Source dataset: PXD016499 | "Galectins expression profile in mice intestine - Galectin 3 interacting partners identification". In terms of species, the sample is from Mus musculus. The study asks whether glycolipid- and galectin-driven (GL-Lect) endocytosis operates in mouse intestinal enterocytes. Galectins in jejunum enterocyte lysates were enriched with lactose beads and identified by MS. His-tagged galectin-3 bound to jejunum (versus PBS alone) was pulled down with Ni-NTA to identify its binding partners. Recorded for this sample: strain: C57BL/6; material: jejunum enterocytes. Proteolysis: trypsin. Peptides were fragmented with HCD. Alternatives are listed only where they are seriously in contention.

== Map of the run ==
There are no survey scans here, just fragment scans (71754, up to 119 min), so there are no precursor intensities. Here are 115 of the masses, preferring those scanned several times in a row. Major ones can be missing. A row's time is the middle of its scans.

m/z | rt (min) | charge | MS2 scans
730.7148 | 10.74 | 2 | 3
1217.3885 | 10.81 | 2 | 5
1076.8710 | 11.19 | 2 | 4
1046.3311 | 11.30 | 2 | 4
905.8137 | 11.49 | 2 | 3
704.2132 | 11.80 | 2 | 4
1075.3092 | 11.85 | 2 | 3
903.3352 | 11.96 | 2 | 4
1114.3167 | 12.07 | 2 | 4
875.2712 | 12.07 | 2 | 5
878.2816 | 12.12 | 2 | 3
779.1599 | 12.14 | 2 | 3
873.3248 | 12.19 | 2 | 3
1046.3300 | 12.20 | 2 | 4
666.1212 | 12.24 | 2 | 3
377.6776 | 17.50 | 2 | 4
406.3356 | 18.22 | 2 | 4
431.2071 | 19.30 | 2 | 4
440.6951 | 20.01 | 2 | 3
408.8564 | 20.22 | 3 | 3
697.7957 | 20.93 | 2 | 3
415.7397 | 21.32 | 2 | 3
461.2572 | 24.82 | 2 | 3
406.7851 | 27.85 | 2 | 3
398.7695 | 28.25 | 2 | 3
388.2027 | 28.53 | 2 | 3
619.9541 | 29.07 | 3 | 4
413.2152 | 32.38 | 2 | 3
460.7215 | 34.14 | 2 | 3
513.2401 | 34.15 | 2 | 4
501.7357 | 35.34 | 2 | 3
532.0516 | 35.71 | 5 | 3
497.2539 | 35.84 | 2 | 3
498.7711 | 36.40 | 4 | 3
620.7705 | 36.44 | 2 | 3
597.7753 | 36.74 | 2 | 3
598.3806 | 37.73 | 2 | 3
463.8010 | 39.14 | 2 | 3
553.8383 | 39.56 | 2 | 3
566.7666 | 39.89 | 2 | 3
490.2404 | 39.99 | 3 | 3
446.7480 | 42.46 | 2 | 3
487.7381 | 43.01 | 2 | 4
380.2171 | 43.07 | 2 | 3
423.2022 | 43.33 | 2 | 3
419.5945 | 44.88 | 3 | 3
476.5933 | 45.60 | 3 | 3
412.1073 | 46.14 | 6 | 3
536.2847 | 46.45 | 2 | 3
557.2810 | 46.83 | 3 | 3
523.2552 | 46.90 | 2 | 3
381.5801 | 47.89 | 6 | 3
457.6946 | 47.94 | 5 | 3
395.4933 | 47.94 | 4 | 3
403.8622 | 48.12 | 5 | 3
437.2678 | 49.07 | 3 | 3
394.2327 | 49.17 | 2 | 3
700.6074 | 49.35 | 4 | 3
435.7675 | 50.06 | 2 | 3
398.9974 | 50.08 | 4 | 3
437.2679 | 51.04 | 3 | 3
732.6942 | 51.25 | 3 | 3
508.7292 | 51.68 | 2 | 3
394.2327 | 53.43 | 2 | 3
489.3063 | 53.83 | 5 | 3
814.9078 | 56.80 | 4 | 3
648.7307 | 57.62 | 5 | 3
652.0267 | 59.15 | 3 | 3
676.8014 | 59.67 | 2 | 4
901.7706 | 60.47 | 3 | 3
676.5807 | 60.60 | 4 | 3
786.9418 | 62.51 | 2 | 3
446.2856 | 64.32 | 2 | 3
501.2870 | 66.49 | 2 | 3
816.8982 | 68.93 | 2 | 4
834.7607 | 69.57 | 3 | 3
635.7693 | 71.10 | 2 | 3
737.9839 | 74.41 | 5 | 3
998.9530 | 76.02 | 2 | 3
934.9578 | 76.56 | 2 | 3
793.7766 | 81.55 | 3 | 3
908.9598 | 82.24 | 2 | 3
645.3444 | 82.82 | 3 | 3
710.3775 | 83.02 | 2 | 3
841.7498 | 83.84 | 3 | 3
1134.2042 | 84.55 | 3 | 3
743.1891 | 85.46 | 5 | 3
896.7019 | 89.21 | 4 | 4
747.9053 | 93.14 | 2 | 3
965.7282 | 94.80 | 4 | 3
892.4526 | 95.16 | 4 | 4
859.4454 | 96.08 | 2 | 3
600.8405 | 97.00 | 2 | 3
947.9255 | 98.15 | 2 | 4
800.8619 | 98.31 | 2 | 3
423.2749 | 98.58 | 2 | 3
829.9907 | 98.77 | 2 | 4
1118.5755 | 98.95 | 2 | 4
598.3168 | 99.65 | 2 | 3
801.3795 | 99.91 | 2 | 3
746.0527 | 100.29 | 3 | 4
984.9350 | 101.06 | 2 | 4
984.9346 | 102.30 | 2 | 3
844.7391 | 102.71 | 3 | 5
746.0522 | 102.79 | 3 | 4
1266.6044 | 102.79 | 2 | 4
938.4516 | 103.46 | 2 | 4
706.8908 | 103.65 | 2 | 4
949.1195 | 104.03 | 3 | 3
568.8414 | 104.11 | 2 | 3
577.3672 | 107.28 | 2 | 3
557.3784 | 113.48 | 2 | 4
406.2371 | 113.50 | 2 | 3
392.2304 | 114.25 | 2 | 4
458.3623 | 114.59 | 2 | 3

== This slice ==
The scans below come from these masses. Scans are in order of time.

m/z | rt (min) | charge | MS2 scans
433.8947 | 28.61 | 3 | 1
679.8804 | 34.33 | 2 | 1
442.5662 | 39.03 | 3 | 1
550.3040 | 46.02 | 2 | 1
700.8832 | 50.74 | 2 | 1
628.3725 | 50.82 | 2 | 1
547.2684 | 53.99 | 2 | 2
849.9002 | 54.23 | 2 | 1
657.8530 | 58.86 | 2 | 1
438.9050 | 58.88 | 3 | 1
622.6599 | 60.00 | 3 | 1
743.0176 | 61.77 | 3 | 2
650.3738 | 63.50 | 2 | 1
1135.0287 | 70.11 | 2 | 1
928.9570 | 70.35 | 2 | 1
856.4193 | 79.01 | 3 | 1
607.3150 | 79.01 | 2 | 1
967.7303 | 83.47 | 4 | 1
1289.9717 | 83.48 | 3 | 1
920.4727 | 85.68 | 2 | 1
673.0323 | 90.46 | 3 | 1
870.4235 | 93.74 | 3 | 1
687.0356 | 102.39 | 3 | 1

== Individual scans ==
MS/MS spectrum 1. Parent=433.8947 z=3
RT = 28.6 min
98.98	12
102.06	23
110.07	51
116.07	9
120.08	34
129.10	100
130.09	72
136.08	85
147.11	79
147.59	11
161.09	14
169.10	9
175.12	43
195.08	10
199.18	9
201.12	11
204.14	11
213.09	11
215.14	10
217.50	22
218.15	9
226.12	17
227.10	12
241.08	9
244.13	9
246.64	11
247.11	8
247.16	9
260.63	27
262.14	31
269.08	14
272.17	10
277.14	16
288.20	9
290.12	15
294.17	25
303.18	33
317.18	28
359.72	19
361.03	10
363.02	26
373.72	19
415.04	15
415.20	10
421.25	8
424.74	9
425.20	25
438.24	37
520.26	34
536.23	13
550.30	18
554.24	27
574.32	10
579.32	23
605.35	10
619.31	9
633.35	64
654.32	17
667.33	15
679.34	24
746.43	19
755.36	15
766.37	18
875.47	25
Suggested sequence: HRPELIEYDK (confidence 0.99)
Fragment matches:
147.11,y1
262.14,y2
425.20,y3
554.24,y4
667.33,y5
294.17,b2
147.59,b2++
520.26,b4
260.63,b4++
633.35,b5
317.18,b5++
746.43,b6
373.72,b6++
875.47,b7
438.24,b7++
129.10,y1-H2O
130.09,y1-NH3
244.13,y2-H2O
536.23,y4-H2O
277.14,b2-NH3
605.35,a5
227.10,internal PE
102.06,E immonium
110.07,H immonium
136.08,Y immonium
Probably mixed in: TSEEFVR [z=2] - y1 175.12, y3 421.25, y4 550.30, y5 679.34, y6 766.37

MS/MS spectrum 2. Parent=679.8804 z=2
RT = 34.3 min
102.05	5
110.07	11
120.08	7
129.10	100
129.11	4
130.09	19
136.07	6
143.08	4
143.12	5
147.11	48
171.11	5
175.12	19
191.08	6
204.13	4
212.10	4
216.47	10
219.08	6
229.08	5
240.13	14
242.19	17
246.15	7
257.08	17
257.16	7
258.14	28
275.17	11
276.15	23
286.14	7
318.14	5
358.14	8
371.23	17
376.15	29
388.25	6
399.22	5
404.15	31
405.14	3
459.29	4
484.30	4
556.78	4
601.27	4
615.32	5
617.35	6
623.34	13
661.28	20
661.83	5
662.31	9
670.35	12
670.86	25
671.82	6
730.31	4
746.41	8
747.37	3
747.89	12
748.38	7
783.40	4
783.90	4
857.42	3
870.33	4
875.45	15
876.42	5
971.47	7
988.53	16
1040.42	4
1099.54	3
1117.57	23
Suggested sequence: LKELEESAAIQK (confidence 0.99)
Fragment matches:
147.11,y1
275.17,y2
388.25,y3
459.29,y4
746.41,y7
875.45,y8
988.53,y9
1117.57,y10
623.34,y11++
242.19,b2
371.23,b3
484.30,b4
129.10,y1-H2O
130.09,y1-NH3
257.16,y2-H2O
258.14,y2-NH3
857.42,y8-H2O
102.05,E immonium

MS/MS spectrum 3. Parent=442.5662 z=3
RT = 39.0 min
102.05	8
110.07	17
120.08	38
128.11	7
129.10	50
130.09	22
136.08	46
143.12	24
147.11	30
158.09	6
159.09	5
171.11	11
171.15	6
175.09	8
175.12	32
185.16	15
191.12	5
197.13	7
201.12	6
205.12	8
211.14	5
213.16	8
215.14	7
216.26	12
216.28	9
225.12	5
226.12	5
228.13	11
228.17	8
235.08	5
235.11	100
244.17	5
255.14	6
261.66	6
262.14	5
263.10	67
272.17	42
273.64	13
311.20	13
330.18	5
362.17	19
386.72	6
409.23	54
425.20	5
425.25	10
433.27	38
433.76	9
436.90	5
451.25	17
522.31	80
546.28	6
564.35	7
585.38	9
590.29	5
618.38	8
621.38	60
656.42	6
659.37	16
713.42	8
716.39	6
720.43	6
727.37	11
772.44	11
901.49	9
Suggested sequence: none found

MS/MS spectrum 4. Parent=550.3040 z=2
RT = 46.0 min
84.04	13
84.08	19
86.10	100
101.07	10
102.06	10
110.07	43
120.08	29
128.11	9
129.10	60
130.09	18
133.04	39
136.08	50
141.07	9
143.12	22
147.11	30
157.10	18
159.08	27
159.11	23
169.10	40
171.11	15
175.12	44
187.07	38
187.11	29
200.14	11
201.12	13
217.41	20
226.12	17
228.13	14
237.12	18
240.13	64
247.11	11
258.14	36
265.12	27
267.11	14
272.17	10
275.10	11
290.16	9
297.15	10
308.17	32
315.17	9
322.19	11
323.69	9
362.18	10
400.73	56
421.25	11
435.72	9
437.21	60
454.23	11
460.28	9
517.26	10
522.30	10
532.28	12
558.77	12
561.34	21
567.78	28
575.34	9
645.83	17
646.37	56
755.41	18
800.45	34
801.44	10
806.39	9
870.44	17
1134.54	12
Suggested sequence: GELPQVEVTK (confidence 0.90)
Fragment matches:
147.11,y1
575.34,y5
800.45,y7
400.73,y7++
187.07,b2
129.10,y1-H2O
130.09,y1-NH3
159.08,a2
454.23,internal PQVE
84.04,E-H2O immonium
84.08,K-NH3 immonium
86.10,L/I immonium
101.07,Q immonium
102.06,E immonium

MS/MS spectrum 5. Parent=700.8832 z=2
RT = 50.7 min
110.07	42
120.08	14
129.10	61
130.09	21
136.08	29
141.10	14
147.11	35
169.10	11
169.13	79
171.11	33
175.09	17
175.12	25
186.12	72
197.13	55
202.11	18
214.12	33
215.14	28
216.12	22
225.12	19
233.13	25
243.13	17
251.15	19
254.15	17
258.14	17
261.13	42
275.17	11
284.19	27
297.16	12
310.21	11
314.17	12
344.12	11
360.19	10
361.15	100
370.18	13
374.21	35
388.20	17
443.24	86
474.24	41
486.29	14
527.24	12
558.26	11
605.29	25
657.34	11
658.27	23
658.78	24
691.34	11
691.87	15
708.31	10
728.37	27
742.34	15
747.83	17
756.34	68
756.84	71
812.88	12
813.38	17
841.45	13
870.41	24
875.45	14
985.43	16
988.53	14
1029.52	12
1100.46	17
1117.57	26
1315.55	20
Suggested sequence: [Acetyl]-LKELEESAAIQK (confidence 0.35)
Fragment matches:
147.11,y1
275.17,y2
875.45,y8
988.53,y9
1117.57,y10
129.10,y1-H2O
130.09,y1-NH3
258.14,y2-NH3
691.87,precursor-H2O++

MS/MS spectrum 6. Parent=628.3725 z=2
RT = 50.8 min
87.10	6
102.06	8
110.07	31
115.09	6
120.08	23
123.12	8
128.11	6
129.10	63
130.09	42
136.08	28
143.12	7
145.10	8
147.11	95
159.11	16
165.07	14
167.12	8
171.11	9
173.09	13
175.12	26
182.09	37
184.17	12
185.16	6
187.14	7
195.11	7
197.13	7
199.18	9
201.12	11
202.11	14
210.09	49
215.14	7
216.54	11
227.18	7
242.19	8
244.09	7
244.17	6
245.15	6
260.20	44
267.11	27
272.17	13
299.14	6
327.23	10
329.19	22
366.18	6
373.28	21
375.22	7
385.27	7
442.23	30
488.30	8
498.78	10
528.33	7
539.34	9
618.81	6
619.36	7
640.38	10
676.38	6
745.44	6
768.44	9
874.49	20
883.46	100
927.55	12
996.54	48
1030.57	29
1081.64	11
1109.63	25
Suggested sequence: ATRPLTQDLLK (confidence 0.99)
Fragment matches:
147.11,y1
260.20,y2
373.28,y3
488.30,y4
927.55,y8
173.09,b2
329.19,b3
640.38,b6
768.44,b7
883.46,b8
442.23,b8++
996.54,b9
498.78,b9++
1109.63,b10
129.10,y1-H2O
130.09,y1-NH3
242.19,y2-H2O
145.10,a2
1081.64,a10
187.14,internal LT-CO
197.13,internal LT-H2O
199.18,internal LL-CO
215.14,internal LT
227.18,internal LL
244.09,internal QD

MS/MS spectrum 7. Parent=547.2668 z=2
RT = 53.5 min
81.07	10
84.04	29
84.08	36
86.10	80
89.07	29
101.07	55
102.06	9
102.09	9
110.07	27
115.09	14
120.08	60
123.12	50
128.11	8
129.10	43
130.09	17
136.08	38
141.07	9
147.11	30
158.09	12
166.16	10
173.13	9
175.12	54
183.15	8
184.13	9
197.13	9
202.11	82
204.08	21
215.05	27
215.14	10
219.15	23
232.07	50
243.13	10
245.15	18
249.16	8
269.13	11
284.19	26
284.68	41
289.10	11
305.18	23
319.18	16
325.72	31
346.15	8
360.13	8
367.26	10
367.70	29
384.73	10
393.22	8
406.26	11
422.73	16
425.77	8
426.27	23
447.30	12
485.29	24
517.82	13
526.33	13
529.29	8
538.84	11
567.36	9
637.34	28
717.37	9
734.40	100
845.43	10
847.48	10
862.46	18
Suggested sequence: AC[Carbamidomethyl]QPPFAFR (confidence 0.99)
Fragment matches:
175.12,y1
393.22,y3
637.34,y5
319.18,y5++
734.40,y6
367.70,y6++
862.46,y7
232.07,b2
360.13,b3
158.09,y1-NH3
717.37,y6-NH3
845.43,y7-NH3
204.08,a2
84.04,Q-NH3 immonium
101.07,Q immonium
120.08,F immonium

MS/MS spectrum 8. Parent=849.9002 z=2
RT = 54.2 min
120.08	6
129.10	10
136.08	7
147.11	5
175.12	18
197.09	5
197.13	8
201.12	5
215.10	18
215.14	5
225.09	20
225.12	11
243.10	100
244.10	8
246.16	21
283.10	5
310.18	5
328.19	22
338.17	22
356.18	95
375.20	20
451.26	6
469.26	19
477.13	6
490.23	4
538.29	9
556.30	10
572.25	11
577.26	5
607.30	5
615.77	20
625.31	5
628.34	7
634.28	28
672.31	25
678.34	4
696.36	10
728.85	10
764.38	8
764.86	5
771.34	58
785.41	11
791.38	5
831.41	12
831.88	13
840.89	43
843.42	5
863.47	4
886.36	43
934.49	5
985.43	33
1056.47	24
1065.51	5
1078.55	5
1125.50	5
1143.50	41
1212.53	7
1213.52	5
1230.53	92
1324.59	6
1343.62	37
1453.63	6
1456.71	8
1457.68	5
Suggested sequence: [Acetyl]-EALLSSAVDHGSDEAR (confidence 0.75)
Fragment matches:
175.12,y1
246.16,y2
375.20,y3
490.23,y4
577.26,y5
634.28,y6
771.34,y7
886.36,y8
985.43,y9
1056.47,y10
1143.50,y11
572.25,y11++
1230.53,y12
615.77,y12++
1343.62,y13
672.31,y13++
1456.71,y14
728.85,y14++
243.10,b2
356.18,b3
469.26,b4
556.30,b5
1065.51,b10
1324.59,b13
1453.63,b14
1125.50,y11-H2O
1212.53,y12-H2O
1213.52,y12-NH3
225.09,b2-H2O
338.17,b3-H2O
451.26,b4-H2O
538.29,b5-H2O
625.31,b6-H2O
215.10,a2
328.19,a3
840.89,precursor-H2O++
201.12,internal LS

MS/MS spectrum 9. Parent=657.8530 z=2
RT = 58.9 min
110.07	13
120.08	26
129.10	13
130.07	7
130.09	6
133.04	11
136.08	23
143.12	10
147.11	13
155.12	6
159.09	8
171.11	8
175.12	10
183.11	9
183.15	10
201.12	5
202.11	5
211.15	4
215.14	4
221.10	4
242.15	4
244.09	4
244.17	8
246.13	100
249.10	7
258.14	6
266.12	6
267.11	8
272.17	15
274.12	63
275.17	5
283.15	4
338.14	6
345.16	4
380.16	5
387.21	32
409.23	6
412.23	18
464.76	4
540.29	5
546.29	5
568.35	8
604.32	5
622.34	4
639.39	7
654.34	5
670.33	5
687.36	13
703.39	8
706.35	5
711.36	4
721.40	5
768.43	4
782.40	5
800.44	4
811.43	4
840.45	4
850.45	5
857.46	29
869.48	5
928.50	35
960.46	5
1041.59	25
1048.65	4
Suggested sequence: C[Carbamidomethyl]LLAGLFQHQK (confidence 0.99)
Fragment matches:
147.11,y1
275.17,y2
412.23,y3
540.29,y4
687.36,y5
800.44,y6
857.46,y7
928.50,y8
1041.59,y9
274.12,b2
387.21,b3
129.10,y1-H2O
130.09,y1-NH3
258.14,y2-NH3
670.33,y5-NH3
133.04,a1
246.13,a2
143.12,internal GL-CO
171.11,internal GL
242.15,internal LAG
266.12,internal QH
110.07,H immonium
120.08,F immonium

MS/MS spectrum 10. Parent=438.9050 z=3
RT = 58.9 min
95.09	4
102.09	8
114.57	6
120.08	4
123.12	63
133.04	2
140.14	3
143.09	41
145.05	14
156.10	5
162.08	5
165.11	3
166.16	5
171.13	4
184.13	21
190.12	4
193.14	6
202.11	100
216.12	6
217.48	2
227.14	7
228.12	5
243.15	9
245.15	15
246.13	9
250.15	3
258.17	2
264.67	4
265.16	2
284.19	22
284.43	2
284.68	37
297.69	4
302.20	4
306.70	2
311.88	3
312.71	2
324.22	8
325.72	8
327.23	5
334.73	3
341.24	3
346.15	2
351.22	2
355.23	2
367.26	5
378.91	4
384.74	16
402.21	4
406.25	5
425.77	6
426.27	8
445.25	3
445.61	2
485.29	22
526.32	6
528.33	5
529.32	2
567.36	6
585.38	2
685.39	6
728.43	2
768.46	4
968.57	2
Suggested sequence: C[Carbamidomethyl]LLAGLFQHQK (confidence 0.60)
Fragment matches:
133.04,a1
246.13,a2
120.08,F immonium

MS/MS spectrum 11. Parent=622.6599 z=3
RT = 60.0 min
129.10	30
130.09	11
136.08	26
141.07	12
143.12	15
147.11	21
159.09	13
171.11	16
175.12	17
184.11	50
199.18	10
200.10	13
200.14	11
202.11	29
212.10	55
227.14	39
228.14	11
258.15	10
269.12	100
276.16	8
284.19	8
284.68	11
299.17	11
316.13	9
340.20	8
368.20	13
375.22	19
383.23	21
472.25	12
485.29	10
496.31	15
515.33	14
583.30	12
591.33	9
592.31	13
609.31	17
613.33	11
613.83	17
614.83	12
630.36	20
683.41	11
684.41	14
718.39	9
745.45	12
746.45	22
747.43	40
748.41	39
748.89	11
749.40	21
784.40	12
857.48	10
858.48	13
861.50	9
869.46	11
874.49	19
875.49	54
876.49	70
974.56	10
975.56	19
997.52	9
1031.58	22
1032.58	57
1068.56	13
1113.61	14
Suggested sequence: VAQAWELAQFIHHTSK (confidence 0.90)
Fragment matches:
147.11,y1
472.25,y4
609.31,y5
1068.56,y9
591.33,y10++
748.89,y12++
784.40,y13++
171.11,b2
299.17,b3
869.46,b8
997.52,b9
129.10,y1-H2O
130.09,y1-NH3
159.09,y3-H2O++
143.12,a2

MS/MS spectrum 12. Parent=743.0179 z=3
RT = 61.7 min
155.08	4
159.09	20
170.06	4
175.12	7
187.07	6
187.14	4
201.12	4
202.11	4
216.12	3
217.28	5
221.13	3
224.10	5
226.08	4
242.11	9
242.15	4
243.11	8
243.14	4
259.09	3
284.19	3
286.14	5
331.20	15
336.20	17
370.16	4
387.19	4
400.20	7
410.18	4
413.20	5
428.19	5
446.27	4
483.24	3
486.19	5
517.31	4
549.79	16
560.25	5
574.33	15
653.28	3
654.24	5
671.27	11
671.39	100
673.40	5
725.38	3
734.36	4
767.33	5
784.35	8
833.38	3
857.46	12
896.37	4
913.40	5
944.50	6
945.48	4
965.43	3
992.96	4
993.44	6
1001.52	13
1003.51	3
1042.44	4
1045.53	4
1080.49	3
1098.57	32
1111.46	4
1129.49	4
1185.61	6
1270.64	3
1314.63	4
Suggested sequence: NQQDGQLEESPGSWPGAGTIR (confidence 0.99)
Fragment matches:
175.12,y1
446.27,y4
517.31,y5
574.33,y6
671.39,y7
336.20,y7++
857.46,y8
944.50,y9
1001.52,y10
1098.57,y11
549.79,y11++
1185.61,y12
1314.63,y13
243.11,b2
486.19,b4
671.27,b6
784.35,b7
913.40,b8
1042.44,b9
1129.49,b10
226.08,b2-NH3
654.24,b6-NH3
767.33,b7-NH3
896.37,b8-NH3
1111.46,b10-H2O
155.08,internal PG
224.10,internal SPG-H2O
242.11,internal SPG
242.15,internal QL
243.14,internal LE
259.09,internal EE
428.19,internal PGSW
159.09,W immonium

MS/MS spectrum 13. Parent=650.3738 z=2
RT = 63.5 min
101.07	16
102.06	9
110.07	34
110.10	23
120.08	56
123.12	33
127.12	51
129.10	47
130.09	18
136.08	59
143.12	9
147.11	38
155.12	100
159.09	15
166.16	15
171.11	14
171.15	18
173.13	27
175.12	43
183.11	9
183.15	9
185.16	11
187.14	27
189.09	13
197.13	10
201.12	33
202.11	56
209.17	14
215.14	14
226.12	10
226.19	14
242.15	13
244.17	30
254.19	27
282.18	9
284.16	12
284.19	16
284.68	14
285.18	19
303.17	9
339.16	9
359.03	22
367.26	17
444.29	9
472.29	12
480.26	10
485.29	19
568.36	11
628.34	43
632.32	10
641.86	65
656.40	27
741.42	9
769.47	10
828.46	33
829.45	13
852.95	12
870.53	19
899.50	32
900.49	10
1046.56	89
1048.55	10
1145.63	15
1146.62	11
Suggested sequence: [Delta:H(2)C(2)]-KVFASLPQVER (confidence 0.55)
Fragment matches:
175.12,y1
628.34,y5
741.42,y6
828.46,y7
899.50,y8
1046.56,y9
1145.63,y10
155.12,b1
254.19,b2
472.29,b4
127.12,a1
226.19,a2
641.86,precursor-NH3++
101.07,Q immonium
102.06,E immonium
120.08,F immonium

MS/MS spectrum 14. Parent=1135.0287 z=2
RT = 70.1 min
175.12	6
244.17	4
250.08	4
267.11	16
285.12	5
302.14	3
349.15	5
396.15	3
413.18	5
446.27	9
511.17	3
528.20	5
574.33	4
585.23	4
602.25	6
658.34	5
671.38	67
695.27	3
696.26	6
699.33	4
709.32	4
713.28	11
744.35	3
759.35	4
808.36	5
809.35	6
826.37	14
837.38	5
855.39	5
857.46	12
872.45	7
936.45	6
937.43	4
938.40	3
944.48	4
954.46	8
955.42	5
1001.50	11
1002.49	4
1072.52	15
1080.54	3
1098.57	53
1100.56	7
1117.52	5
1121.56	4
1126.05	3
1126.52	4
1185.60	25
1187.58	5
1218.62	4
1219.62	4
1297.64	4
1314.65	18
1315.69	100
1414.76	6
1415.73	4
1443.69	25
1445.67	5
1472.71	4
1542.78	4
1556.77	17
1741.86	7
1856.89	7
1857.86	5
Against scan 12, this peptide measures about 42.01 Da heavier. The peaks in common include that scan's y6, y7, y8, y9, y10, y11, y12 and y13. Moved by the same mass: that scan's b2 to 285.12, b4 to 528.20, b6 to 713.28, b7 to 826.37, b8 to 955.42.
Suggested sequence: [Acetyl]-NQQDGQLEESPGSWPGAGTIR (confidence 0.65)
Fragment matches:
175.12,y1
446.27,y4
574.33,y6
671.38,y7
857.46,y8
944.48,y9
1001.50,y10
1098.57,y11
1185.60,y12
1314.65,y13
1443.69,y14
1556.77,y15
1741.86,y17
1856.89,y18
285.12,b2
413.18,b3
528.20,b4
585.23,b5
713.28,b6
826.37,b7
955.42,b8
267.11,b2-H2O
396.15,b3-NH3
511.17,b4-NH3
695.27,b6-H2O
696.26,b6-NH3
808.36,b7-H2O
809.35,b7-NH3
938.40,b8-NH3
1126.52,precursor-NH3++

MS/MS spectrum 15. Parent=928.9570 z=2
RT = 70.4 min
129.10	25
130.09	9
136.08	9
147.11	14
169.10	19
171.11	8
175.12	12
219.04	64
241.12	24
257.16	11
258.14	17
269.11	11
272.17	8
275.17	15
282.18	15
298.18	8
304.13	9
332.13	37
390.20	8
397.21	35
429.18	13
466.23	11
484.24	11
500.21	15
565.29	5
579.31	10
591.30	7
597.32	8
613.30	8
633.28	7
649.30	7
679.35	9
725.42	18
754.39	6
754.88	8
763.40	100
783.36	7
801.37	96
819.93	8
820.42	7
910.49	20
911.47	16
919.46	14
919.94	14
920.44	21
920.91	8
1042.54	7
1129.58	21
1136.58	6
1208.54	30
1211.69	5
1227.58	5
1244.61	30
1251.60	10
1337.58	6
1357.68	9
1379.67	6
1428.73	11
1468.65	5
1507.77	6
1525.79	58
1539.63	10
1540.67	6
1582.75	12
Suggested sequence: [Gln->pyro-Glu]-QGYPALHAFSTFFYPK (confidence 0.90)
Fragment matches:
147.11,y1
1244.61,y10
1357.68,y11
679.35,y11++
1428.73,y12
1525.79,y13
763.40,y13++
332.13,b3
429.18,b4
500.21,b5
613.30,b6
129.10,y1-H2O
130.09,y1-NH3
390.20,y3-NH3
1227.58,y10-NH3
1507.77,y13-H2O
754.39,y13-H2O++
754.88,y13-NH3++
304.13,a3
919.94,precursor-H2O++
920.44,precursor-NH3++
282.18,internal PAL
136.08,Y immonium

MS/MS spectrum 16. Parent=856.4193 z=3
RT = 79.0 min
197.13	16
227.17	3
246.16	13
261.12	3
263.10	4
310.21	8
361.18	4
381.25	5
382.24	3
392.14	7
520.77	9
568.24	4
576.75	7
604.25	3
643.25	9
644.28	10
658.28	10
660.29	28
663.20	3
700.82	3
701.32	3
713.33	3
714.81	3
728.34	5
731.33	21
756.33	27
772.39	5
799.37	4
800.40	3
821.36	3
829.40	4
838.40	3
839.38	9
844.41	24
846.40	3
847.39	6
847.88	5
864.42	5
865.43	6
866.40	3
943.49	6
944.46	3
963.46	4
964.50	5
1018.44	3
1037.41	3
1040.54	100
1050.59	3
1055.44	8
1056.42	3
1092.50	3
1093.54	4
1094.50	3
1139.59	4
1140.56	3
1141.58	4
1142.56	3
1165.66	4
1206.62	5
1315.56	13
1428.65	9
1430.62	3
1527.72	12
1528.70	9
Suggested sequence: FNDEHIPDSPYLVPVIAPSDDAR (confidence 0.98)
Fragment matches:
246.16,y2
361.18,y3
660.29,y6
731.33,y7
844.41,y8
943.49,y9
1040.54,y10
520.77,y10++
643.25,b5
756.33,b6
1055.44,b9
576.75,b10++
1315.56,b11
658.28,b11++
1428.65,b12
1527.72,b13
713.33,y7-H2O
568.24,b10-NH3++
728.34,a6
197.13,internal VP
261.12,internal PY
310.21,internal LVP
381.25,internal PVIA

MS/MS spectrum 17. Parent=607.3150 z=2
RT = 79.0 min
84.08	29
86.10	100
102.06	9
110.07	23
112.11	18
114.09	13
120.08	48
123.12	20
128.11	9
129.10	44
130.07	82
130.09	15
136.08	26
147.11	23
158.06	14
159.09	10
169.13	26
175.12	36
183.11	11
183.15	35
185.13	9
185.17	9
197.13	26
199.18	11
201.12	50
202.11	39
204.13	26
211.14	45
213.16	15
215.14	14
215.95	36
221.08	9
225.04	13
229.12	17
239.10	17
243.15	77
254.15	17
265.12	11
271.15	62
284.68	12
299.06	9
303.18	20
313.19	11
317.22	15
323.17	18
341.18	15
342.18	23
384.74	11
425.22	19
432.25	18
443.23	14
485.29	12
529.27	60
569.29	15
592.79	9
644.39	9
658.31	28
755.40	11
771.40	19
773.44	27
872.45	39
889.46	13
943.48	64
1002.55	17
Suggested sequence: [Delta:H(2)C(2)]-MLATLEPEQR (confidence 0.85)
Fragment matches:
175.12,y1
303.18,y2
529.27,y4
658.31,y5
771.40,y6
872.45,y7
943.48,y8
158.06,b1
271.15,b2
342.18,b3
443.23,b4
425.22,b4-H2O
130.07,a1
243.15,a2
185.13,internal LA
197.13,internal TL-H2O
215.14,internal TL
86.10,L/I immonium
102.06,E immonium

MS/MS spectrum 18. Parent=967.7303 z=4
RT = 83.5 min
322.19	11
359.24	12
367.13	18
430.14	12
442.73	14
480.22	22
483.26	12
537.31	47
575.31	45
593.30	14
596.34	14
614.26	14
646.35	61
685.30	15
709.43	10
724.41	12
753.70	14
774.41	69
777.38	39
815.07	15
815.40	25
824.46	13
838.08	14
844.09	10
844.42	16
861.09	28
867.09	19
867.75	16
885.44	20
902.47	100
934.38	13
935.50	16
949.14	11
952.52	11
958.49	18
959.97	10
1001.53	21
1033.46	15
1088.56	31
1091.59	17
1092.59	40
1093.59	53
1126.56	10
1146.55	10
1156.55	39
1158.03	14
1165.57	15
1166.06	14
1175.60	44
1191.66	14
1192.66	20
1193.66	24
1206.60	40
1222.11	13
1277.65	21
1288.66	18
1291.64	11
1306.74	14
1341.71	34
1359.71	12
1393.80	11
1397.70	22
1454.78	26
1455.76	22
Suggested sequence: YSPGSLQILDQLQLPEHC[Carbamidomethyl]HYEALSSVQQASEAIR (confidence 0.90)
Fragment matches:
359.24,y3
575.31,y5
646.35,y6
774.41,y7
902.47,y8
1001.53,y9
1088.56,y10
1175.60,y11
1359.71,y13
1156.55,y20++
1206.60,y32+++
885.44,y8-NH3
442.73,y8-H2O++
1341.71,y13-H2O
483.26,internal PGSLQ
596.34,internal PGSLQI

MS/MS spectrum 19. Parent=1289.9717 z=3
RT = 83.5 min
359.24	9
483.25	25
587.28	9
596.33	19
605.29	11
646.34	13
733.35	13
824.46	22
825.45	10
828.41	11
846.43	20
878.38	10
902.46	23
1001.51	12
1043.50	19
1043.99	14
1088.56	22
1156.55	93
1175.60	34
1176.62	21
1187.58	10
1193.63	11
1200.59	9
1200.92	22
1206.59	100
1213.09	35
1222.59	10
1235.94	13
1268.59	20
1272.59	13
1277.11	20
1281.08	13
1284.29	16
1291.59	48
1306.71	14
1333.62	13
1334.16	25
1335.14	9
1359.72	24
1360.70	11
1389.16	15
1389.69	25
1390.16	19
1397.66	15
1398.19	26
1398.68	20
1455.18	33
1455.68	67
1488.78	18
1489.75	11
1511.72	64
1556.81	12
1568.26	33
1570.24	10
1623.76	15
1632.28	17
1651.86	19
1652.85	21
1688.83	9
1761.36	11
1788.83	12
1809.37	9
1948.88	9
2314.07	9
The same neutral mass as scan 18, in a different charge state and at about the same time. Shared peaks include scan 18's y3, y6, y8, y10, y11, y13, y20++ and y32+++.
Suggested sequence: YSPGSLQILDQLQLPEHC[Carbamidomethyl]HYEALSSVQQASEAIR (confidence 0.99)
Fragment matches:
359.24,y3
646.34,y6
902.46,y8
1088.56,y10
1175.60,y11
1359.72,y13
1488.78,y14
1651.86,y15
1043.50,y18++
1156.55,y20++
1213.09,y21++
1277.11,y22++
1397.66,y24++
1455.18,y25++
1511.72,y26++
1568.26,y27++
1632.28,y28++
1688.83,y29++
1206.59,y32+++
605.29,b6
733.35,b7
846.43,b8
1556.81,b14
1268.59,y22-NH3++
1389.16,y24-NH3++
587.28,b6-H2O
828.41,b8-H2O
1284.29,precursor-NH3+++
483.25,internal PGSLQ
596.33,internal PGSLQI
1455.68,y25++ 13C
1652.85,y15 13C

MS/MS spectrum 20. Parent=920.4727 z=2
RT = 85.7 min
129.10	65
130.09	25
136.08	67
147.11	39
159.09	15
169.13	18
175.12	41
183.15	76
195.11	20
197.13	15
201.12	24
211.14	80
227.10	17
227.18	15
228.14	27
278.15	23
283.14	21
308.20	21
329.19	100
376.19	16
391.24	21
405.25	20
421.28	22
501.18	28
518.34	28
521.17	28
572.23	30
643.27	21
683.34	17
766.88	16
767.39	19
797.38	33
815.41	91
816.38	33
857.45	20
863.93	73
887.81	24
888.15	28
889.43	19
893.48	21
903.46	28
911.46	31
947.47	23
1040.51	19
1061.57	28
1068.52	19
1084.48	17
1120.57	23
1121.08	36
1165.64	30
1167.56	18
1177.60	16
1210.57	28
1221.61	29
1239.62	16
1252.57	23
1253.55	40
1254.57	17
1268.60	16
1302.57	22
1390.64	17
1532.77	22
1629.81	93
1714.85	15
Suggested sequence: LPPPVDC[Carbamidomethyl]PAPLYELMK (confidence 0.99)
Fragment matches:
147.11,y1
278.15,y2
391.24,y3
683.34,y5
893.48,y7
1061.57,y9
1221.61,y10
1532.77,y13
766.88,y13++
1629.81,y14
815.41,y14++
863.93,y15++
211.14,b2
308.20,b3
405.25,b4
947.47,b9
129.10,y1-H2O
130.09,y1-NH3
183.15,a2
911.46,precursor-H2O++
169.13,internal PV-CO
195.11,internal PP
197.13,internal PV
136.08,Y immonium

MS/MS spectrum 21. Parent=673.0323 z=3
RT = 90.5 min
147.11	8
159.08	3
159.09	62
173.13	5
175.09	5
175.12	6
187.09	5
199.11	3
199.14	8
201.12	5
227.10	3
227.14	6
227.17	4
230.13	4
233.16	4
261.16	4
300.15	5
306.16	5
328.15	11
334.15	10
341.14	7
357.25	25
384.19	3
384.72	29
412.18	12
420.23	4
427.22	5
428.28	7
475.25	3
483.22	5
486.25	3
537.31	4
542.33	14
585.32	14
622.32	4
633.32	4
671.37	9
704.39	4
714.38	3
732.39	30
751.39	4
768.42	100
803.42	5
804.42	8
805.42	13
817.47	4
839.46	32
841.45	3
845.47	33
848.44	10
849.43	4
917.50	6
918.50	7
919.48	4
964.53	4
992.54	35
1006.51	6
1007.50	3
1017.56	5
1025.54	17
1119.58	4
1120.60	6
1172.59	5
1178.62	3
Suggested sequence: KEDLVFIFWAPENAPLK (confidence 0.99)
Fragment matches:
147.11,y1
357.25,y3
428.28,y4
542.33,y5
671.37,y6
768.42,y7
384.72,y7++
839.46,y8
420.23,y8++
1025.54,y9
486.25,b4
585.32,b5
732.39,b6
845.47,b7
992.54,b8
1178.62,b9
751.39,y7-NH3
714.38,b6-H2O
199.11,internal PE-CO
227.10,internal PE
233.16,internal FI-CO
261.16,internal FI
306.16,internal FW-CO
334.15,internal FW
341.14,internal PEN
412.18,internal APEN
475.25,internal DLVF
622.32,internal PENAPL
159.09,W immonium

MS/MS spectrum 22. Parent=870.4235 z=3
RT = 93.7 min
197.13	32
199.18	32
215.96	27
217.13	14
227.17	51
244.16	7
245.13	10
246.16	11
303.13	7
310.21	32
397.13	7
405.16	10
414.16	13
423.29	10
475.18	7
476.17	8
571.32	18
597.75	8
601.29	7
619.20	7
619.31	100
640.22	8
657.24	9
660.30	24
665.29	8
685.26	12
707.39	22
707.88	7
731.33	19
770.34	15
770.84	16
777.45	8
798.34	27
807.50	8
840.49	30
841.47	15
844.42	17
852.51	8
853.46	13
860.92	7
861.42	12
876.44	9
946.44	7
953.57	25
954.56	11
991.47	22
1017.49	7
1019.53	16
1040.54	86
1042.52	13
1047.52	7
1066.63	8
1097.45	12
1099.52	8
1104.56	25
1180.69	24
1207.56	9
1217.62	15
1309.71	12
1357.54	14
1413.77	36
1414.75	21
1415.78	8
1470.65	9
Against scan 16, this peptide measures about 42.01 Da heavier. Shared peaks include that scan's y2, y6, y7, y8 and y10. Shifted by that mass, divided by the ion's charge: scan 16's b5 to 685.26, b6 to 798.34, b9 to 1097.45, b10++ to 597.75, b11 to 1357.54.
Suggested sequence: [Acetyl]-FNDEHIPDSPYLVPVIAPSDDAR (confidence 0.75)
Fragment matches:
246.16,y2
660.30,y6
731.33,y7
844.42,y8
1040.54,y10
1415.78,y13
685.26,b5
798.34,b6
1097.45,b9
597.75,b10++
1357.54,b11
1470.65,b12
310.21,internal LVP

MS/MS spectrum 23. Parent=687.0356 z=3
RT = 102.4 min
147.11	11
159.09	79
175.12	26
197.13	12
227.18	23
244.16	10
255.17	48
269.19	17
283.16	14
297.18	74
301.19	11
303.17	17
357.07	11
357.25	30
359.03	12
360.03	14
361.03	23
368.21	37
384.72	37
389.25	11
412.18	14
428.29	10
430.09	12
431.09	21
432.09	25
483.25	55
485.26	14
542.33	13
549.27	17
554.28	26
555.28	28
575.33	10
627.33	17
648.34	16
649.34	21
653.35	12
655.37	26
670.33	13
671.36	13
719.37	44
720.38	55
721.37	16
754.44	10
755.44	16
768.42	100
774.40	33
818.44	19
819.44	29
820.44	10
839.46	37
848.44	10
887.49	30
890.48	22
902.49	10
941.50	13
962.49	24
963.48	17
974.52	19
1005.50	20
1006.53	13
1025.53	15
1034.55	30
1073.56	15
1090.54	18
Relative to scan 21, the neutral mass is about 42.01 Da heavier. The peaks in common include that scan's y3, y4, y5, y6, y7, y7++, y8 and y9. Shifted by that mass: that scan's b5 to 627.33, b6 to 774.40, b7 to 887.49, b8 to 1034.55.
Suggested sequence: [Acetyl]-KEDLVFIFWAPENAPLK (confidence 0.50)
Fragment matches:
147.11,y1
357.25,y3
428.29,y4
542.33,y5
671.36,y6
768.42,y7
384.72,y7++
839.46,y8
1025.53,y9
627.33,b5
774.40,b6
887.49,b7
1034.55,b8
653.35,y6-H2O
412.18,internal APEN
159.09,W immonium

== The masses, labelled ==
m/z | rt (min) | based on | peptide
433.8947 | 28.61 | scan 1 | HRPELIEYDK
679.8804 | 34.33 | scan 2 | LKELEESAAIQK
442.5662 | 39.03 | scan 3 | no label
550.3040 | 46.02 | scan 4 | GELPQVEVTK
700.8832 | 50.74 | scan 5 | [Acetyl]-LKELEESAAIQK (only a guess)
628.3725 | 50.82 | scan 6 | ATRPLTQDLLK
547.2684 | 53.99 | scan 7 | AC[Carbamidomethyl]QPPFAFR
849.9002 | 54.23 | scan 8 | [Acetyl]-EALLSSAVDHGSDEAR (uncertain)
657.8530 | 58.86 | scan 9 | C[Carbamidomethyl]LLAGLFQHQK
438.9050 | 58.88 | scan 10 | C[Carbamidomethyl]LLAGLFQHQK (uncertain)
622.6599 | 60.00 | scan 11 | VAQAWELAQFIHHTSK
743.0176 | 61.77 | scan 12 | NQQDGQLEESPGSWPGAGTIR
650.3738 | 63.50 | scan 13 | [Delta:H(2)C(2)]-KVFASLPQVER (uncertain)
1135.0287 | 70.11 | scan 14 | [Acetyl]-NQQDGQLEESPGSWPGAGTIR (uncertain)
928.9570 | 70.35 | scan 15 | [Gln->pyro-Glu]-QGYPALHAFSTFFYPK
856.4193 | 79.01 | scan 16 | FNDEHIPDSPYLVPVIAPSDDAR
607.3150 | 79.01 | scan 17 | [Delta:H(2)C(2)]-MLATLEPEQR
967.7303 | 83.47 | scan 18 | YSPGSLQILDQLQLPEHC[Carbamidomethyl]HYEALSSVQQASEAIR
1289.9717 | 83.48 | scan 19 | YSPGSLQILDQLQLPEHC[Carbamidomethyl]HYEALSSVQQASEAIR
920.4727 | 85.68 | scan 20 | LPPPVDC[Carbamidomethyl]PAPLYELMK
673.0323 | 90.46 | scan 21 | KEDLVFIFWAPENAPLK
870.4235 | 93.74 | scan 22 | [Acetyl]-FNDEHIPDSPYLVPVIAPSDDAR (uncertain)
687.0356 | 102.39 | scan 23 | [Acetyl]-KEDLVFIFWAPENAPLK (uncertain)